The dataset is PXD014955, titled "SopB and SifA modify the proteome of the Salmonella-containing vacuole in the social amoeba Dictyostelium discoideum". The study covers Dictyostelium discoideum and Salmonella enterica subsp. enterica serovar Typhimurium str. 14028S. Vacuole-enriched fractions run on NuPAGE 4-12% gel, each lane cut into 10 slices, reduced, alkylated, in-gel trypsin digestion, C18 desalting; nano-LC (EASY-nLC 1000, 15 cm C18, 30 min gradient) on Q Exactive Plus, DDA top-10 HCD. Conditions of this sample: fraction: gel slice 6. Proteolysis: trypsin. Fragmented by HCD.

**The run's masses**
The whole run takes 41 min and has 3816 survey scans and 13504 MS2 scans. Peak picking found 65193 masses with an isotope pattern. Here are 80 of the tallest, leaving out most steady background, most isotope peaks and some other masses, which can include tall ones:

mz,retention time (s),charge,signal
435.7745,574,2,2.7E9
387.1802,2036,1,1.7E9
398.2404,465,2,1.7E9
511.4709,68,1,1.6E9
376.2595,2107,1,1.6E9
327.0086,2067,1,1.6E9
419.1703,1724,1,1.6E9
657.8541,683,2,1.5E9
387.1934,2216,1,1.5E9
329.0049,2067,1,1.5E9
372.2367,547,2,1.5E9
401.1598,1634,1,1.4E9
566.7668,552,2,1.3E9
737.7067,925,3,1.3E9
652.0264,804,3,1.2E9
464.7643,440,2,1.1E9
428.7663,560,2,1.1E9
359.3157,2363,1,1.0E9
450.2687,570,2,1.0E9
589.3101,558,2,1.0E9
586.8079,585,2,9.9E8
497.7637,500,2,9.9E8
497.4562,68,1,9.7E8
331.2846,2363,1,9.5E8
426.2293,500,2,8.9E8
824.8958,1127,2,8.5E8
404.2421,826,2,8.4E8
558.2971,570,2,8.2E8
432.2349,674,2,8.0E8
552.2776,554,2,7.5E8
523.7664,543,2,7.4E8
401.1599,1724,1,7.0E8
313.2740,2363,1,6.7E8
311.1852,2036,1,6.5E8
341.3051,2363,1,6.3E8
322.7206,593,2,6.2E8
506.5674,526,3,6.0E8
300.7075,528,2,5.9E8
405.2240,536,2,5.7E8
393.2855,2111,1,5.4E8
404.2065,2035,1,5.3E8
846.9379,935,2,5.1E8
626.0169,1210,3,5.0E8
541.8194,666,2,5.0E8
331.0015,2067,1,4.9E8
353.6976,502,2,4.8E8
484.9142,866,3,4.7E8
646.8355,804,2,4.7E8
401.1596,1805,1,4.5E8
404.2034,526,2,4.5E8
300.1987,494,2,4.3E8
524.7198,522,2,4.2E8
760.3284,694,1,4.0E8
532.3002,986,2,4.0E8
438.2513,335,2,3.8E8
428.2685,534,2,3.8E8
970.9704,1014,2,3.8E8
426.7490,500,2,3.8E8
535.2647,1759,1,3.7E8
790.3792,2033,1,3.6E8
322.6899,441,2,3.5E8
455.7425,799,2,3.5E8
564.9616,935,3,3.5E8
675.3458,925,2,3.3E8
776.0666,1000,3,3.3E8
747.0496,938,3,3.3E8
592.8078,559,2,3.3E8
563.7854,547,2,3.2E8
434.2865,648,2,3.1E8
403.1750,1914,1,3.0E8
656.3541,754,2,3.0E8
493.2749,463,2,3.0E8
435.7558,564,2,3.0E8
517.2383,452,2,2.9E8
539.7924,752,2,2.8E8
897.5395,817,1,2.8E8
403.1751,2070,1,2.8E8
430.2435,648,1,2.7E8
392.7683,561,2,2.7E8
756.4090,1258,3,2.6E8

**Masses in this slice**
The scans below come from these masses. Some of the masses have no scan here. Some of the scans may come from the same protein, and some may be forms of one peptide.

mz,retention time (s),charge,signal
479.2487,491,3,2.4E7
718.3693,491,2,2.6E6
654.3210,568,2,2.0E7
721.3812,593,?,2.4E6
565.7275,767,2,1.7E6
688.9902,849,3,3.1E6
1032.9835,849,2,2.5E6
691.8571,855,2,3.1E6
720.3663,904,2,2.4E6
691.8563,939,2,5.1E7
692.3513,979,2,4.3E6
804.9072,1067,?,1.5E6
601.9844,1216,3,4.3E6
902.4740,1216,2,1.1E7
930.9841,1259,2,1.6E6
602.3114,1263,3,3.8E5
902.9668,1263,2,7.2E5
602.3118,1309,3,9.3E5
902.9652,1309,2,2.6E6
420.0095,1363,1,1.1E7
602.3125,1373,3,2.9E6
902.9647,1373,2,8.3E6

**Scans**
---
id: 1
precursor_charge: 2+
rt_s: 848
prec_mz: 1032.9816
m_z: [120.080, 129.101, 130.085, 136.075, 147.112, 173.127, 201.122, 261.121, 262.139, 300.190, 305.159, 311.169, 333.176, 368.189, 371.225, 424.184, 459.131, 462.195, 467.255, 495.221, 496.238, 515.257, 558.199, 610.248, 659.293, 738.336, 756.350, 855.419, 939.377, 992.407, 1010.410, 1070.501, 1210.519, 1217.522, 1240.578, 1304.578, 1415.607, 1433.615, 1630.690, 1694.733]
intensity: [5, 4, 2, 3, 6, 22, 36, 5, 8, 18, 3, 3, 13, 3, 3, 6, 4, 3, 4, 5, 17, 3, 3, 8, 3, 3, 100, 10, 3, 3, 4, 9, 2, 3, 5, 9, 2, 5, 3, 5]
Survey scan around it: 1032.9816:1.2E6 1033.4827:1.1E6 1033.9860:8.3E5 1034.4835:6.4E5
Peptide candidates:
1. TVVAGGFESM(+15.99)SQVPYYADK [near certain]
From: Probable acetyl-CoA acetyltransferase (DDB_G0271544, Q86AD9)
What each peak is:
imm. F	120.08
y(1)-H2O	129.10
y(1)-NH3	130.09
imm. Y	136.08
y(1)	147.11
a(2)	173.13
b(2)	201.12
PY internal	261.12
y(2)	262.14
b(3)	300.19
y(3)	333.18
b(4)	371.23
PYY internal	424.18
M(+15.99)SQV internal	462.20
b(6)-H2O	467.26
PYYA internal	495.22
y(4)	496.24
PYYAD internal	610.25
y(5)	659.29
y(6)-H2O	738.34
y(6)	756.35
y(7)	855.42
y(9)	1070.50
b(12)	1210.52
y(11)-CH4SO	1240.58
y(11)	1304.58
y(12)-H2O	1415.61
y(12)	1433.62
y(15)	1694.73

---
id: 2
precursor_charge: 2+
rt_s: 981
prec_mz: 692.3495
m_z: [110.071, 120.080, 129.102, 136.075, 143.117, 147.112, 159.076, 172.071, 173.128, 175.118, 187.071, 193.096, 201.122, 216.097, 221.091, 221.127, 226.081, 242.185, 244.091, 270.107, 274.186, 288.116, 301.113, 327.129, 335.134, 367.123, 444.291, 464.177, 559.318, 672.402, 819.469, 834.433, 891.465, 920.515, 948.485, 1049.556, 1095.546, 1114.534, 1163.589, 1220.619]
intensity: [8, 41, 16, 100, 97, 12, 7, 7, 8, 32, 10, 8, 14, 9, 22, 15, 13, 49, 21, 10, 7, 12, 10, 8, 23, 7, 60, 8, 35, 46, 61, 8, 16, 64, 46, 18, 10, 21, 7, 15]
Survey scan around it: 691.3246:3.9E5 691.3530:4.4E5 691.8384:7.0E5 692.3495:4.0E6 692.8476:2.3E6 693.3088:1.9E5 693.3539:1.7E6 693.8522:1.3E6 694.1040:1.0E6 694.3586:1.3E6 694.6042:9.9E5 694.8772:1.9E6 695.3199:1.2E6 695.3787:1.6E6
Peptide candidates:
1. YGNQ(+0.98)TFIDGLVR [near certain]
From: Probable acetyl-CoA acetyltransferase (DDB_G0271544, Q86AD9)
What each peak is:
imm. F	120.08
imm. Y	136.08
GN internal	172.07
y(1)	175.12
a(2)	193.10
NQ(+0.98)-CO internal	216.10
b(2)	221.09
NQ(+0.98) internal	244.09
y(2)	274.19
GNQ(+0.98) internal	301.11
b(3)	335.13
y(4)	444.29
b(4)	464.18
y(5)	559.32
y(6)	672.40
y(7)	819.47
y(8)	920.52
y(9)	1049.56
y(11)	1220.62

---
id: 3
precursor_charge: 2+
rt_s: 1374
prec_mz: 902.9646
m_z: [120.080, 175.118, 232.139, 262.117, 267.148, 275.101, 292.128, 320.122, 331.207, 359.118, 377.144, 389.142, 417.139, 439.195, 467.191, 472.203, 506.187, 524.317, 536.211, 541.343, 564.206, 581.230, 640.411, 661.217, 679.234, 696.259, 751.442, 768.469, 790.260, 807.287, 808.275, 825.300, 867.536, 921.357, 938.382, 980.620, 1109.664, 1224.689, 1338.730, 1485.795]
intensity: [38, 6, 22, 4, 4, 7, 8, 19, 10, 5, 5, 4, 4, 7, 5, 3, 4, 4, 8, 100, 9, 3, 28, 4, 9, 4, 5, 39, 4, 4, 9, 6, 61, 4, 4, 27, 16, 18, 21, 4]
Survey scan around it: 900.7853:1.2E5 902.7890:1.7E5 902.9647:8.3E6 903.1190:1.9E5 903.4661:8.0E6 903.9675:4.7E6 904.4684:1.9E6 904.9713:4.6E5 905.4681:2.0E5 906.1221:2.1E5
Peptide candidates:
1. N(+0.98)GFFNDEIVQVPIVGR [very likely]
From: Probable acetyl-CoA acetyltransferase (DDB_G0271544, Q86AD9)
What each peak is:
imm. F	120.08
y(1)	175.12
y(2)	232.14
FN internal	262.12
a(3)	292.13
b(3)	320.12
y(3)	331.21
NDE internal	359.12
FND internal	377.14
a(4)	439.20
b(4)	467.19
NDEI internal	472.20
FNDE internal	506.19
y(5)-NH3	524.32
y(5)	541.34
b(5)-NH3	564.21
b(5)	581.23
y(6)	640.41
b(6)-NH3	679.23
b(6)	696.26
y(7)-NH3	751.44
y(7)	768.47
b(7)-H2O	807.29
b(7)-NH3	808.28
b(7)	825.30
y(8)	867.54
b(8)-NH3	921.36
b(8)	938.38
y(9)	980.62
y(10)	1109.66
y(11)	1224.69
y(12)	1338.73
y(13)	1485.80

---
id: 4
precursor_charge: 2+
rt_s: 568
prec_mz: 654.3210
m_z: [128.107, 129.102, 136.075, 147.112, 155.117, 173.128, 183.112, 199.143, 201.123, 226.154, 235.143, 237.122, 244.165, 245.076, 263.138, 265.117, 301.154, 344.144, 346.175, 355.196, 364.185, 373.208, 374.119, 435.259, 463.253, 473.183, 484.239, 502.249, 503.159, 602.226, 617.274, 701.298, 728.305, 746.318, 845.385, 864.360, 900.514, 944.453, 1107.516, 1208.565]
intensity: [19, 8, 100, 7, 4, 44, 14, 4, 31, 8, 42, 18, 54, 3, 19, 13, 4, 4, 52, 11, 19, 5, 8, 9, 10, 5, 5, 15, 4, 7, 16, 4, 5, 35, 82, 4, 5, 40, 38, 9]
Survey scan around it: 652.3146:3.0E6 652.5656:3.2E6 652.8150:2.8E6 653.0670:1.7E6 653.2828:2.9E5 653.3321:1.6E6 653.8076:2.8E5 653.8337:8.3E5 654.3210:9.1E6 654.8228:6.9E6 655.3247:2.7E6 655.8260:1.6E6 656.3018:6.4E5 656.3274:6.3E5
Peptide candidates:
1. VTYVVEDEEPK [near certain]
From: Probable acetyl-CoA acetyltransferase (DDB_G0271544, Q86AD9)
What each peak is:
y(1)-H2O	129.10
imm. Y	136.08
y(1)	147.11
a(2)	173.13
b(2)-H2O	183.11
VV internal	199.14
b(2)	201.12
y(2)-H2O	226.15
YV-CO internal	235.14
TY-CO internal	237.12
y(2)	244.17
ED internal	245.08
YV internal	263.14
TY internal	265.12
VED internal	344.14
b(3)-H2O	346.18
y(3)-H2O	355.20
b(3)	364.19
y(3)	373.21
EDE internal	374.12
a(4)	435.26
b(4)	463.25
VEDE internal	473.18
y(4)-H2O	484.24
y(4)	502.25
EDEE internal	503.16
y(5)	617.27
y(6)-H2O	728.31
y(6)	746.32
y(7)	845.39
y(8)	944.45
y(9)	1107.52
y(10)	1208.57

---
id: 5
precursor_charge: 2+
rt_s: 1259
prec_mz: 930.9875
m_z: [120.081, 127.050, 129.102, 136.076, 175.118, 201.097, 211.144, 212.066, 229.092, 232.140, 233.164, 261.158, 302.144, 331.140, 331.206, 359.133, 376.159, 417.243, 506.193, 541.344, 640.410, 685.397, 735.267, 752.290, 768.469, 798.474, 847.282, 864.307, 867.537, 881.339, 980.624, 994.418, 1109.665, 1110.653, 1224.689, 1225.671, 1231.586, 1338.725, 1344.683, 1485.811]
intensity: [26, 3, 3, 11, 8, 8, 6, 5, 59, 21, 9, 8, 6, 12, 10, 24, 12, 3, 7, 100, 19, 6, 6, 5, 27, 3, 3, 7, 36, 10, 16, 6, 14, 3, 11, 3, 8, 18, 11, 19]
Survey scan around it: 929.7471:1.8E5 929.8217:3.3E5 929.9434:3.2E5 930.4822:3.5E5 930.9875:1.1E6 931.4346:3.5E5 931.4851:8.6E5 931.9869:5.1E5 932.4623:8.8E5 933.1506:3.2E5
Peptide candidates:
1. (+57.02)-NGFFNDEIVQVPIVGR [toss-up]
From: Probable acetyl-CoA acetyltransferase (DDB_G0271544, Q86AD9), if the peptide is right
What each peak is:
imm. F	120.08
y(1)	175.12
a(2)	201.10
PI internal	211.14
b(2)-NH3	212.07
b(2)	229.09
y(2)	232.14
y(3)	331.21
b(3)-NH3	359.13
b(3)	376.16
y(5)	541.34
y(6)	640.41
b(6)-NH3	735.27
b(6)	752.29
y(7)	768.47
b(7)-NH3	864.31
y(8)	867.54
b(7)	881.34
y(9)	980.62
b(8)	994.42
y(10)	1109.67
y(11)	1224.69
y(12)	1338.73
y(13)	1485.81

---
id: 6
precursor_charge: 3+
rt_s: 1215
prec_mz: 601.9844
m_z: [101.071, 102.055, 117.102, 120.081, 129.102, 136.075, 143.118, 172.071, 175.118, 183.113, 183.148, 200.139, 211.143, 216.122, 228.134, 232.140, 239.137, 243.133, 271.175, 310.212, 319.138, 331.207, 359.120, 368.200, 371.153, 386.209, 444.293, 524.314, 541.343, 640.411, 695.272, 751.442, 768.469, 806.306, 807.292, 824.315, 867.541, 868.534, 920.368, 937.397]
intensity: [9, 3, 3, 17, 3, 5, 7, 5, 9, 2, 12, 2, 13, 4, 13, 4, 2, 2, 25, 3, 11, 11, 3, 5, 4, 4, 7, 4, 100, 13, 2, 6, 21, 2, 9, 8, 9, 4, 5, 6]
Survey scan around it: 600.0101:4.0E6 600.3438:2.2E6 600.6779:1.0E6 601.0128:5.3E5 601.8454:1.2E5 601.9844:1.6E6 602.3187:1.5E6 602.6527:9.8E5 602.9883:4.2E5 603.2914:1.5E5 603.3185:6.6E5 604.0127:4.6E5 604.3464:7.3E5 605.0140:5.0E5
Compared with scan 3, the neutral mass is about 0.98 Da lighter. Recurring here: scan 3's y(1), y(2), y(3), y(5), y(6), y(7) and y(8). Shifted by that mass: scan 3's b(3) to 319.14, b(6) to 695.27, b(7) to 824.32, b(8) to 937.40.
Peptide candidates:
1. NGFFNDEIVQVPIVGR [near certain]
From: Probable acetyl-CoA acetyltransferase (DDB_G0271544, Q86AD9)
What each peak is:
imm. Q	101.07
imm. E	102.06
imm. F	120.08
b(2)	172.07
y(1)	175.12
PI-CO internal	183.15
VQ-CO internal	200.14
PI internal	211.14
VQ internal	228.13
y(2)	232.14
EI internal	243.13
y(5)++	271.18
VPI internal	310.21
b(3)	319.14
y(3)	331.21
NDE internal	359.12
y(4)	444.29
y(5)-NH3	524.31
y(5)	541.34
y(6)	640.41
b(6)	695.27
y(7)-NH3	751.44
y(7)	768.47
b(7)-H2O	806.31
b(7)-NH3	807.29
b(7)	824.32
y(8)	867.54
b(8)-NH3	920.37
b(8)	937.40

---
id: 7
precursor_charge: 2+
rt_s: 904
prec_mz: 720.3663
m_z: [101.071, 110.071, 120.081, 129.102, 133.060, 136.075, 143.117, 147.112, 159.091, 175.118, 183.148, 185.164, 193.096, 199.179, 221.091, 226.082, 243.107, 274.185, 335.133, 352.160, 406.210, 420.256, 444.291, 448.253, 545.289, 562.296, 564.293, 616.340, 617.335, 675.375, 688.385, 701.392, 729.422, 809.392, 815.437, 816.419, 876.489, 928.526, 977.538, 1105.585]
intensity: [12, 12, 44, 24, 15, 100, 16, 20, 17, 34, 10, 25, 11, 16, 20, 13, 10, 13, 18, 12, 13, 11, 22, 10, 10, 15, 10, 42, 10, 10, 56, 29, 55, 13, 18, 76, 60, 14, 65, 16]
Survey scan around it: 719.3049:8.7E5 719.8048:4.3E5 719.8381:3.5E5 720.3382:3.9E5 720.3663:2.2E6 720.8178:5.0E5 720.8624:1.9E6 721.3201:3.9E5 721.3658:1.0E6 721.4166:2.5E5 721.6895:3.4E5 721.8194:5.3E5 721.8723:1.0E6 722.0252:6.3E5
Relative to scan 2, this peptide measures about 56.03 Da heavier. Recurring here: that scan's b(2), b(3), y(1), y(2) and y(4). Shifted by that mass: scan 2's y(9) to 1105.59.
Peptide candidates:
1. YGNQTFID(+57.02)GLVR [likely]
From: Probable acetyl-CoA acetyltransferase (DDB_G0271544, Q86AD9), if the peptide is right
What each peak is:
imm. Q	101.07
imm. F	120.08
imm. Y	136.08
y(1)	175.12
a(2)	193.10
b(2)	221.09
NQ internal	243.11
y(2)	274.19
b(3)	335.13
y(4)	444.29
y(5)	616.34
y(6)	729.42
y(7)	876.49
y(8)	977.54
y(9)	1105.59

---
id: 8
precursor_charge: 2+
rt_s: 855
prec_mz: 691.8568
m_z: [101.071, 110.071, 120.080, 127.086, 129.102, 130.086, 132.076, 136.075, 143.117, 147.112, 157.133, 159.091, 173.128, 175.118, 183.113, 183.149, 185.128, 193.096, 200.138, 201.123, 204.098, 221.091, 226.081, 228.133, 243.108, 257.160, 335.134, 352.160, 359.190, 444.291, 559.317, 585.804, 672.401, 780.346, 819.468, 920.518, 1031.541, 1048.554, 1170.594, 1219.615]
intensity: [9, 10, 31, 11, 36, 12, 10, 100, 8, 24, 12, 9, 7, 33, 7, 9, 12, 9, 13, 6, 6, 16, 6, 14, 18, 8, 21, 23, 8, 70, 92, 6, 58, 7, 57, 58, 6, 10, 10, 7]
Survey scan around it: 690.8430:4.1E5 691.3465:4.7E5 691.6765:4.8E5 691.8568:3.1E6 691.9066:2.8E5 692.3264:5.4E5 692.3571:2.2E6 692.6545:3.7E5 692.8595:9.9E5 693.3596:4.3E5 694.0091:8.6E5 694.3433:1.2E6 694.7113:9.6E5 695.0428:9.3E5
Relative to scan 2, this peptide measures about 0.99 Da lighter. Shared peaks include that scan's b(2), b(3), y(1), y(4), y(5), y(6), y(7) and y(8).
Peptide candidates:
1. YGNQTFIDGLVR [near certain]
From: Probable acetyl-CoA acetyltransferase (DDB_G0271544, Q86AD9)
What each peak is:
imm. Q	101.07
imm. F	120.08
imm. Y	136.08
y(1)	175.12
a(2)	193.10
b(2)	221.09
NQ internal	243.11
y(2)-NH3	257.16
b(3)	335.13
y(4)	444.29
y(5)	559.32
y(6)	672.40
y(7)	819.47
y(8)	920.52
y(9)-NH3	1031.54

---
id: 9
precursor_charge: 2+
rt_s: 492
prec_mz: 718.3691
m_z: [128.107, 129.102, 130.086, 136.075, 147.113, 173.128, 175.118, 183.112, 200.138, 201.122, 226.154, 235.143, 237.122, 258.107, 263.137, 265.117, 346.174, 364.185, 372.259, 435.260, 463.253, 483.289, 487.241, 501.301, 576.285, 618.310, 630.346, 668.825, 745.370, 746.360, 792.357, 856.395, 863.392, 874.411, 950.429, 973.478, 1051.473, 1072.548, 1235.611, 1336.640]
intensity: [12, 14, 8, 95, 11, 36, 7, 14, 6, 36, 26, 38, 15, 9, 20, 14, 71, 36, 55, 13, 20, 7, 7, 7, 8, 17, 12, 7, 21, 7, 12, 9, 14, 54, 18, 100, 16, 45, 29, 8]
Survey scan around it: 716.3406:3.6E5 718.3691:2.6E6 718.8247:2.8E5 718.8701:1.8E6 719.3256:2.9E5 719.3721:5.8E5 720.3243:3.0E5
Relative to scan 4, this peptide measures about 128.10 Da heavier. Shared peaks include scan 4's b(2), b(3), b(4) and y(1). Moved by the same mass: that scan's y(2) to 372.26 (y(3) here), y(3) to 501.30 (y(4) here), y(4) to 630.35 (y(5) here), y(5) to 745.37 (y(6) here), y(6) to 874.41 (y(7) here).
Peptide candidates:
1. VTYVVEDEEPKK [near certain]
From: Probable acetyl-CoA acetyltransferase (DDB_G0271544, Q86AD9)
What each peak is:
y(1)-H2O	129.10
y(1)-NH3	130.09
imm. Y	136.08
y(1)	147.11
a(2)	173.13
b(2)-H2O	183.11
b(2)	201.12
PK internal	226.15
YV-CO internal	235.14
TY-CO internal	237.12
YV internal	263.14
TY internal	265.12
b(3)-H2O	346.17
b(3)	364.19
y(3)	372.26
a(4)	435.26
b(4)	463.25
y(4)-H2O	483.29
y(8)++	487.24
y(4)	501.30
y(10)++	618.31
y(5)	630.35
y(6)	745.37
y(7)-H2O	856.40
y(7)	874.41
y(8)	973.48
y(9)	1072.55
y(10)	1235.61

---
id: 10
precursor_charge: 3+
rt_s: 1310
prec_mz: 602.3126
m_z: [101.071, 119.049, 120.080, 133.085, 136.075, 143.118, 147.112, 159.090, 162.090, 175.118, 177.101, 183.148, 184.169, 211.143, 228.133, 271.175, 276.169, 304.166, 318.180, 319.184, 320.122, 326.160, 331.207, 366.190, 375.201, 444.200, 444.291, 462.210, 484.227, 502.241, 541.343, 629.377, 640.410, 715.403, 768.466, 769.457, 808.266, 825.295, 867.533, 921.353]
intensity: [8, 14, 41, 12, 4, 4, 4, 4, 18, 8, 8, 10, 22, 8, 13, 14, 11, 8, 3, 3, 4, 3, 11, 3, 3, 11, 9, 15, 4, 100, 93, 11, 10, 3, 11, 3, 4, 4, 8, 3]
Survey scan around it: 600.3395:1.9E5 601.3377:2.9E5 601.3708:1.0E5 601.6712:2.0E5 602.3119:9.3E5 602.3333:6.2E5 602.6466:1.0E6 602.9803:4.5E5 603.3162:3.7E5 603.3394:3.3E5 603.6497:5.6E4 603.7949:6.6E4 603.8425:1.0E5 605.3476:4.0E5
Same neutral mass as scan 3, at another charge. Shared peaks include scan 3's b(3), b(7), y(1), y(3), y(5), y(6), y(7) and y(8).
Peptide candidates:
1. N(+0.98)GFFNDEIVQVPIVGR [very likely]
From: Probable acetyl-CoA acetyltransferase (DDB_G0271544, Q86AD9)
What each peak is:
imm. Q	101.07
imm. F	120.08
y(1)	175.12
PI-CO internal	183.15
PI internal	211.14
VQ internal	228.13
y(5)++	271.18
b(3)	320.12
y(3)	331.21
y(4)	444.29
y(5)	541.34
y(6)	640.41
y(7)	768.47
b(7)-NH3	808.27
b(7)	825.30
y(8)	867.53
b(8)-NH3	921.35

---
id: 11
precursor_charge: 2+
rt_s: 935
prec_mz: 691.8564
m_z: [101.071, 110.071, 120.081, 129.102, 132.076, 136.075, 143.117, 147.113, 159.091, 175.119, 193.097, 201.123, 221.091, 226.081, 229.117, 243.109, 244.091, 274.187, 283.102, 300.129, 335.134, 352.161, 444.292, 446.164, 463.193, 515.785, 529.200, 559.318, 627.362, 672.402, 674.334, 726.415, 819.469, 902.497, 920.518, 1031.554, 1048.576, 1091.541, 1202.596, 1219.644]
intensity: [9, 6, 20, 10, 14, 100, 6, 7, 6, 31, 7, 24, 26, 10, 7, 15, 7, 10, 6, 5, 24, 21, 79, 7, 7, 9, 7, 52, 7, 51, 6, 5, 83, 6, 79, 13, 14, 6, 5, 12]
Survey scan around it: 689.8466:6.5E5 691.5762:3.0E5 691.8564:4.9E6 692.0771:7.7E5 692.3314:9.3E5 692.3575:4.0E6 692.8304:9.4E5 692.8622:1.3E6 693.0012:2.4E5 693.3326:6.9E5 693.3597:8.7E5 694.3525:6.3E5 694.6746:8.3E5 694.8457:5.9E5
The same precursor as scan 8. The peaks in common include scan 8's b(2), b(3), y(1), y(4), y(5), y(6), y(7) and y(8).
Peptide candidates:
1. YGNQTFIDGLVR [near certain]
From: Probable acetyl-CoA acetyltransferase (DDB_G0271544, Q86AD9)
What each peak is:
imm. Q	101.07
imm. F	120.08
imm. Y	136.08
y(1)	175.12
a(2)	193.10
ID-CO internal	201.12
b(2)	221.09
ID internal	229.12
NQ internal	243.11
y(2)	274.19
GNQ internal	300.13
b(3)	335.13
y(4)	444.29
b(4)-NH3	446.16
b(4)	463.19
y(9)-H2O++	515.79
y(5)	559.32
y(6)	672.40
y(7)	819.47
y(8)	920.52
y(9)-NH3	1031.55
y(9)	1048.58
y(11)	1219.64

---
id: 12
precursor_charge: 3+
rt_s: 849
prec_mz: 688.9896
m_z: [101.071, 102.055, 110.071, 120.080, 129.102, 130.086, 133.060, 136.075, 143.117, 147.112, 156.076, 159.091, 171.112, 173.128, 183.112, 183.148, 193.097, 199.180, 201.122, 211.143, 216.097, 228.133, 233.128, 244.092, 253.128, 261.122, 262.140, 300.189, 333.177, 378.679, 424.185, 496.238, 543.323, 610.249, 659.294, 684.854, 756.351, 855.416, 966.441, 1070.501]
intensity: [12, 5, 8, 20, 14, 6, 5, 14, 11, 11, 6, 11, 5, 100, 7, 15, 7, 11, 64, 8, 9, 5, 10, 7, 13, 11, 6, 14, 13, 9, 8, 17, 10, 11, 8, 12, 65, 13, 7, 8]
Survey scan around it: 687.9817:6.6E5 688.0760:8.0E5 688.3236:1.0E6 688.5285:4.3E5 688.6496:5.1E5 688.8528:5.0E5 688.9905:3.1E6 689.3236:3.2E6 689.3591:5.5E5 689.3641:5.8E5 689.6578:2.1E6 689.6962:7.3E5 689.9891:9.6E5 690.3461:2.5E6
Same neutral mass as scan 1, at another charge and at about the same time. Shared peaks include scan 1's y(1), y(2), y(3), y(4), y(5), y(6), y(7) and y(9).
Peptide candidates:
1. TVVAGGFESM(+15.99)SQVPYYADK [near certain]
From: Probable acetyl-CoA acetyltransferase (DDB_G0271544, Q86AD9)
What each peak is:
imm. Q	101.07
imm. E	102.06
imm. F	120.08
y(1)-H2O	129.10
y(1)-NH3	130.09
imm. Y	136.08
VA-CO internal	143.12
y(1)	147.11
VA internal	171.11
a(2)	173.13
b(2)-H2O	183.11
b(2)	201.12
SQ internal	216.10
QV internal	228.13
PY-CO internal	233.13
PY internal	261.12
y(2)	262.14
b(3)	300.19
y(3)	333.18
y(6)++	378.68
PYY internal	424.19
y(4)	496.24
PYYAD internal	610.25
y(5)	659.29
y(6)	756.35
y(7)	855.42
y(8)-NH3	966.44
y(9)	1070.50

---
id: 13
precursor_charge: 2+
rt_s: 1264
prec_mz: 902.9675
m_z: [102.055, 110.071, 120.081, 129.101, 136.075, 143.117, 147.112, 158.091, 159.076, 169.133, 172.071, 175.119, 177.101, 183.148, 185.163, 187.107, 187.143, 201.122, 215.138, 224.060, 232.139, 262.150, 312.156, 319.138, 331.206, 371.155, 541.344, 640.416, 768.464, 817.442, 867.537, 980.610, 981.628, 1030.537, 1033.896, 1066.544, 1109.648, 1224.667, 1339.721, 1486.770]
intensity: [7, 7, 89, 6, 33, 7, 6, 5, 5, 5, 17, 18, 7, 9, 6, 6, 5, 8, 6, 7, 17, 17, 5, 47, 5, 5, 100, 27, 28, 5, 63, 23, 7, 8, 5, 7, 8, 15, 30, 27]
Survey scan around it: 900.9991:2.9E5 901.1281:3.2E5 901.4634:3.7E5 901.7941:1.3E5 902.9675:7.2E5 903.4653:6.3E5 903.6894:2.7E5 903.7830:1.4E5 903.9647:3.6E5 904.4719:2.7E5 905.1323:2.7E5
The same neutral mass as scan 10, in a different charge state. A modification may sit on another residue here, which would move the fragments between the two sites. Recurring here: scan 10's y(1), y(3), y(5), y(6), y(7) and y(8).
Peptide candidates:
1. NGFFN(+0.98)DEIVQVPIVGR [near certain]
From: Probable acetyl-CoA acetyltransferase (DDB_G0271544, Q86AD9)
What each peak is:
imm. E	102.06
imm. F	120.08
y(1)-NH3	158.09
b(2)	172.07
y(1)	175.12
y(2)	232.14
b(3)	319.14
y(3)	331.21
y(5)	541.34
y(6)	640.42
y(7)	768.46
y(14)++	817.44
y(8)	867.54
y(9)	980.61
y(10)	1109.65
y(12)	1339.72
y(13)	1486.77

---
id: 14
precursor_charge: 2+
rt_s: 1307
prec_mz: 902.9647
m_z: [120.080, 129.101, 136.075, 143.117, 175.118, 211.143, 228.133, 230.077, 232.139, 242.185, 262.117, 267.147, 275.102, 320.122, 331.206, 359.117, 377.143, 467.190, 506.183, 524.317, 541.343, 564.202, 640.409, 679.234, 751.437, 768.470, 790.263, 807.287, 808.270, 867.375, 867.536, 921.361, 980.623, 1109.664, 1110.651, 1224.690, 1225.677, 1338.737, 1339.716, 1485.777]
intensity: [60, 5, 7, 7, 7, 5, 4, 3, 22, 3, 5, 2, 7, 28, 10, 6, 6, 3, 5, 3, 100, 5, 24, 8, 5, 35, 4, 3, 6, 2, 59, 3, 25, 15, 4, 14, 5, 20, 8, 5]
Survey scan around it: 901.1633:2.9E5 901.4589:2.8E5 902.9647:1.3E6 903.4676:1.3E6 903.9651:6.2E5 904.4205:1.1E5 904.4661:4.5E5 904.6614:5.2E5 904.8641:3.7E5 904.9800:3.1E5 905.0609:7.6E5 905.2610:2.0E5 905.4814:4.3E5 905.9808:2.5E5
Same precursor as scan 3. Shared peaks include scan 3's y(5), y(6), y(7), y(8), y(9), y(10), y(11) and y(12).
Peptide candidates:
1. N(+0.98)GFFNDEIVQVPIVGR [very likely]
From: Probable acetyl-CoA acetyltransferase (DDB_G0271544, Q86AD9)
What each peak is:
imm. F	120.08
y(1)	175.12
PI internal	211.14
VQ internal	228.13
ND internal	230.08
y(2)	232.14
FN internal	262.12
b(3)	320.12
y(3)	331.21
NDE internal	359.12
FND internal	377.14
b(4)	467.19
FNDE internal	506.18
y(5)-NH3	524.32
y(5)	541.34
b(5)-NH3	564.20
y(6)	640.41
b(6)-NH3	679.23
y(7)-NH3	751.44
y(7)	768.47
b(7)-H2O	807.29
b(7)-NH3	808.27
y(8)	867.54
b(8)-NH3	921.36
y(9)	980.62
y(10)	1109.66
y(11)	1224.69
y(12)	1338.74

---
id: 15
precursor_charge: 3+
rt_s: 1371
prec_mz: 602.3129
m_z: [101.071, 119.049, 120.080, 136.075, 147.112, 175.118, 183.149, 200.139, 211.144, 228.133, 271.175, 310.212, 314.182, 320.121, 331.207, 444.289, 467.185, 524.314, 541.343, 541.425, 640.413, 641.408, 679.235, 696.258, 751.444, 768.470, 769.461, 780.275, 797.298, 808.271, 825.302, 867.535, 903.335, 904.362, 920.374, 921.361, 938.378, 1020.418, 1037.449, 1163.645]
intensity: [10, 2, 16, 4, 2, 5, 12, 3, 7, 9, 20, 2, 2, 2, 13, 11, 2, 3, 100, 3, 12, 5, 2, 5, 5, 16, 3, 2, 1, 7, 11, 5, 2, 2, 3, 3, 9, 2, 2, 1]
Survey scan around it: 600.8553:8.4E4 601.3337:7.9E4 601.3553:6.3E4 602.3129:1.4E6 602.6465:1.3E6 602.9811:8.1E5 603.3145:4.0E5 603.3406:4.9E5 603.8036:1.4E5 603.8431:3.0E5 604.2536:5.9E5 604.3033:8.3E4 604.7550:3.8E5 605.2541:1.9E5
Same precursor as scan 10. The peaks in common include that scan's y(1), y(3), y(4), y(5), y(5)++, y(6), y(7) and y(8).
Peptide candidates:
1. N(+0.98)GFFNDEIVQVPIVGR [very likely]
From: Probable acetyl-CoA acetyltransferase (DDB_G0271544, Q86AD9)
What each peak is:
imm. Q	101.07
imm. F	120.08
y(1)	175.12
PI-CO internal	183.15
VQ-CO internal	200.14
PI internal	211.14
VQ internal	228.13
y(5)++	271.18
VPI internal	310.21
y(3)-NH3	314.18
b(3)	320.12
y(3)	331.21
y(4)	444.29
b(4)	467.19
y(5)-NH3	524.31
y(5)	541.34
y(6)	640.41
b(6)-NH3	679.24
b(6)	696.26
y(7)-NH3	751.44
y(7)	768.47
b(7)-NH3	808.27
b(7)	825.30
y(8)	867.54
b(8)-H2O	920.37
b(8)-NH3	921.36
b(8)	938.38
b(9)-NH3	1020.42
b(9)	1037.45

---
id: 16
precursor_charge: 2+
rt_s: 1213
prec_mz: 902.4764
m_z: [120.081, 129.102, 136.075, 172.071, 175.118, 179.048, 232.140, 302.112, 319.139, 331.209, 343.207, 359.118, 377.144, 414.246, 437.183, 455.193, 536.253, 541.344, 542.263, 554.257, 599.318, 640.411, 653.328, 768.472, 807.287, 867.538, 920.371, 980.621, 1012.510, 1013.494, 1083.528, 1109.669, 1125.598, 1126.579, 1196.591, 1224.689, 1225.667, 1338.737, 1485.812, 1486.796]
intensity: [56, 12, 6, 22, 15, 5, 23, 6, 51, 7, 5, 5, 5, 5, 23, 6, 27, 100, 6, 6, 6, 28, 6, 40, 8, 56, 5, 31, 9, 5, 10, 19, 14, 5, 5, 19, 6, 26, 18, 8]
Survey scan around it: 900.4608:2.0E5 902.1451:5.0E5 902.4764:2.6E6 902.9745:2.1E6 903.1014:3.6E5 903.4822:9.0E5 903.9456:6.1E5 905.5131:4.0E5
The same neutral mass as scan 6, at another charge and at about the same time. The peaks in common include scan 6's b(3), y(1), y(2), y(3), y(5), y(6), y(7) and y(8).
Peptide candidates:
1. NGFFNDEIVQVPIVGR [near certain]
From: Probable acetyl-CoA acetyltransferase (DDB_G0271544, Q86AD9)
What each peak is:
imm. F	120.08
b(2)	172.07
y(1)	175.12
y(2)	232.14
b(3)-NH3	302.11
b(3)	319.14
y(3)	331.21
NDE internal	359.12
FND internal	377.14
y(5)	541.34
y(6)	640.41
y(7)	768.47
b(7)-NH3	807.29
y(8)	867.54
b(8)-NH3	920.37
y(9)	980.62
y(10)	1109.67
y(11)	1224.69
y(12)	1338.74
y(13)	1485.81

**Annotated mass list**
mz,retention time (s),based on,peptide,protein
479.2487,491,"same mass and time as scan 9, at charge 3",VTYVVEDEEPKK,DDB_G0271544
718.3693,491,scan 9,VTYVVEDEEPKK,DDB_G0271544
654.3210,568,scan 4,VTYVVEDEEPK,DDB_G0271544
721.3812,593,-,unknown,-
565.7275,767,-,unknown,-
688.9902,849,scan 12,TVVAGGFESM(+15.99)SQVPYYADK,DDB_G0271544
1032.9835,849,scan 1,TVVAGGFESM(+15.99)SQVPYYADK,DDB_G0271544
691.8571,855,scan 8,YGNQTFIDGLVR,DDB_G0271544
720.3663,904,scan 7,YGNQTFID(+57.02)GLVR (uncertain),"DDB_G0271544, if the peptide is right"
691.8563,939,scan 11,YGNQTFIDGLVR,DDB_G0271544
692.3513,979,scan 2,YGNQ(+0.98)TFIDGLVR,DDB_G0271544
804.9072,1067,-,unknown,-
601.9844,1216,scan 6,NGFFNDEIVQVPIVGR,DDB_G0271544
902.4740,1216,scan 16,NGFFNDEIVQVPIVGR,DDB_G0271544
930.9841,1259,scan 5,(+57.02)-NGFFNDEIVQVPIVGR (only a guess),"DDB_G0271544, if the peptide is right"
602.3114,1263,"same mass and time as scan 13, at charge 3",NGFFN(+0.98)DEIVQVPIVGR,DDB_G0271544
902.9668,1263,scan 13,NGFFN(+0.98)DEIVQVPIVGR,DDB_G0271544
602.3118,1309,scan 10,N(+0.98)GFFNDEIVQVPIVGR,DDB_G0271544
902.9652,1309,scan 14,N(+0.98)GFFNDEIVQVPIVGR,DDB_G0271544
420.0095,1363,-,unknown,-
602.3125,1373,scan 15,N(+0.98)GFFNDEIVQVPIVGR,DDB_G0271544
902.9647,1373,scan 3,N(+0.98)GFFNDEIVQVPIVGR,DDB_G0271544

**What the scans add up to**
- Scans 1, 2, 3, 4, 6, 8, 9, 10, 11, 12, 13, 14, 15 and 16: 5 peptides of Probable acetyl-CoA acetyltransferase (DDB_G0271544, Q86AD9). These scans cover residues 131-149, 156-167, 214-229 and 233-244 of its 414 residues. Scans 5 and 7 may belong here too.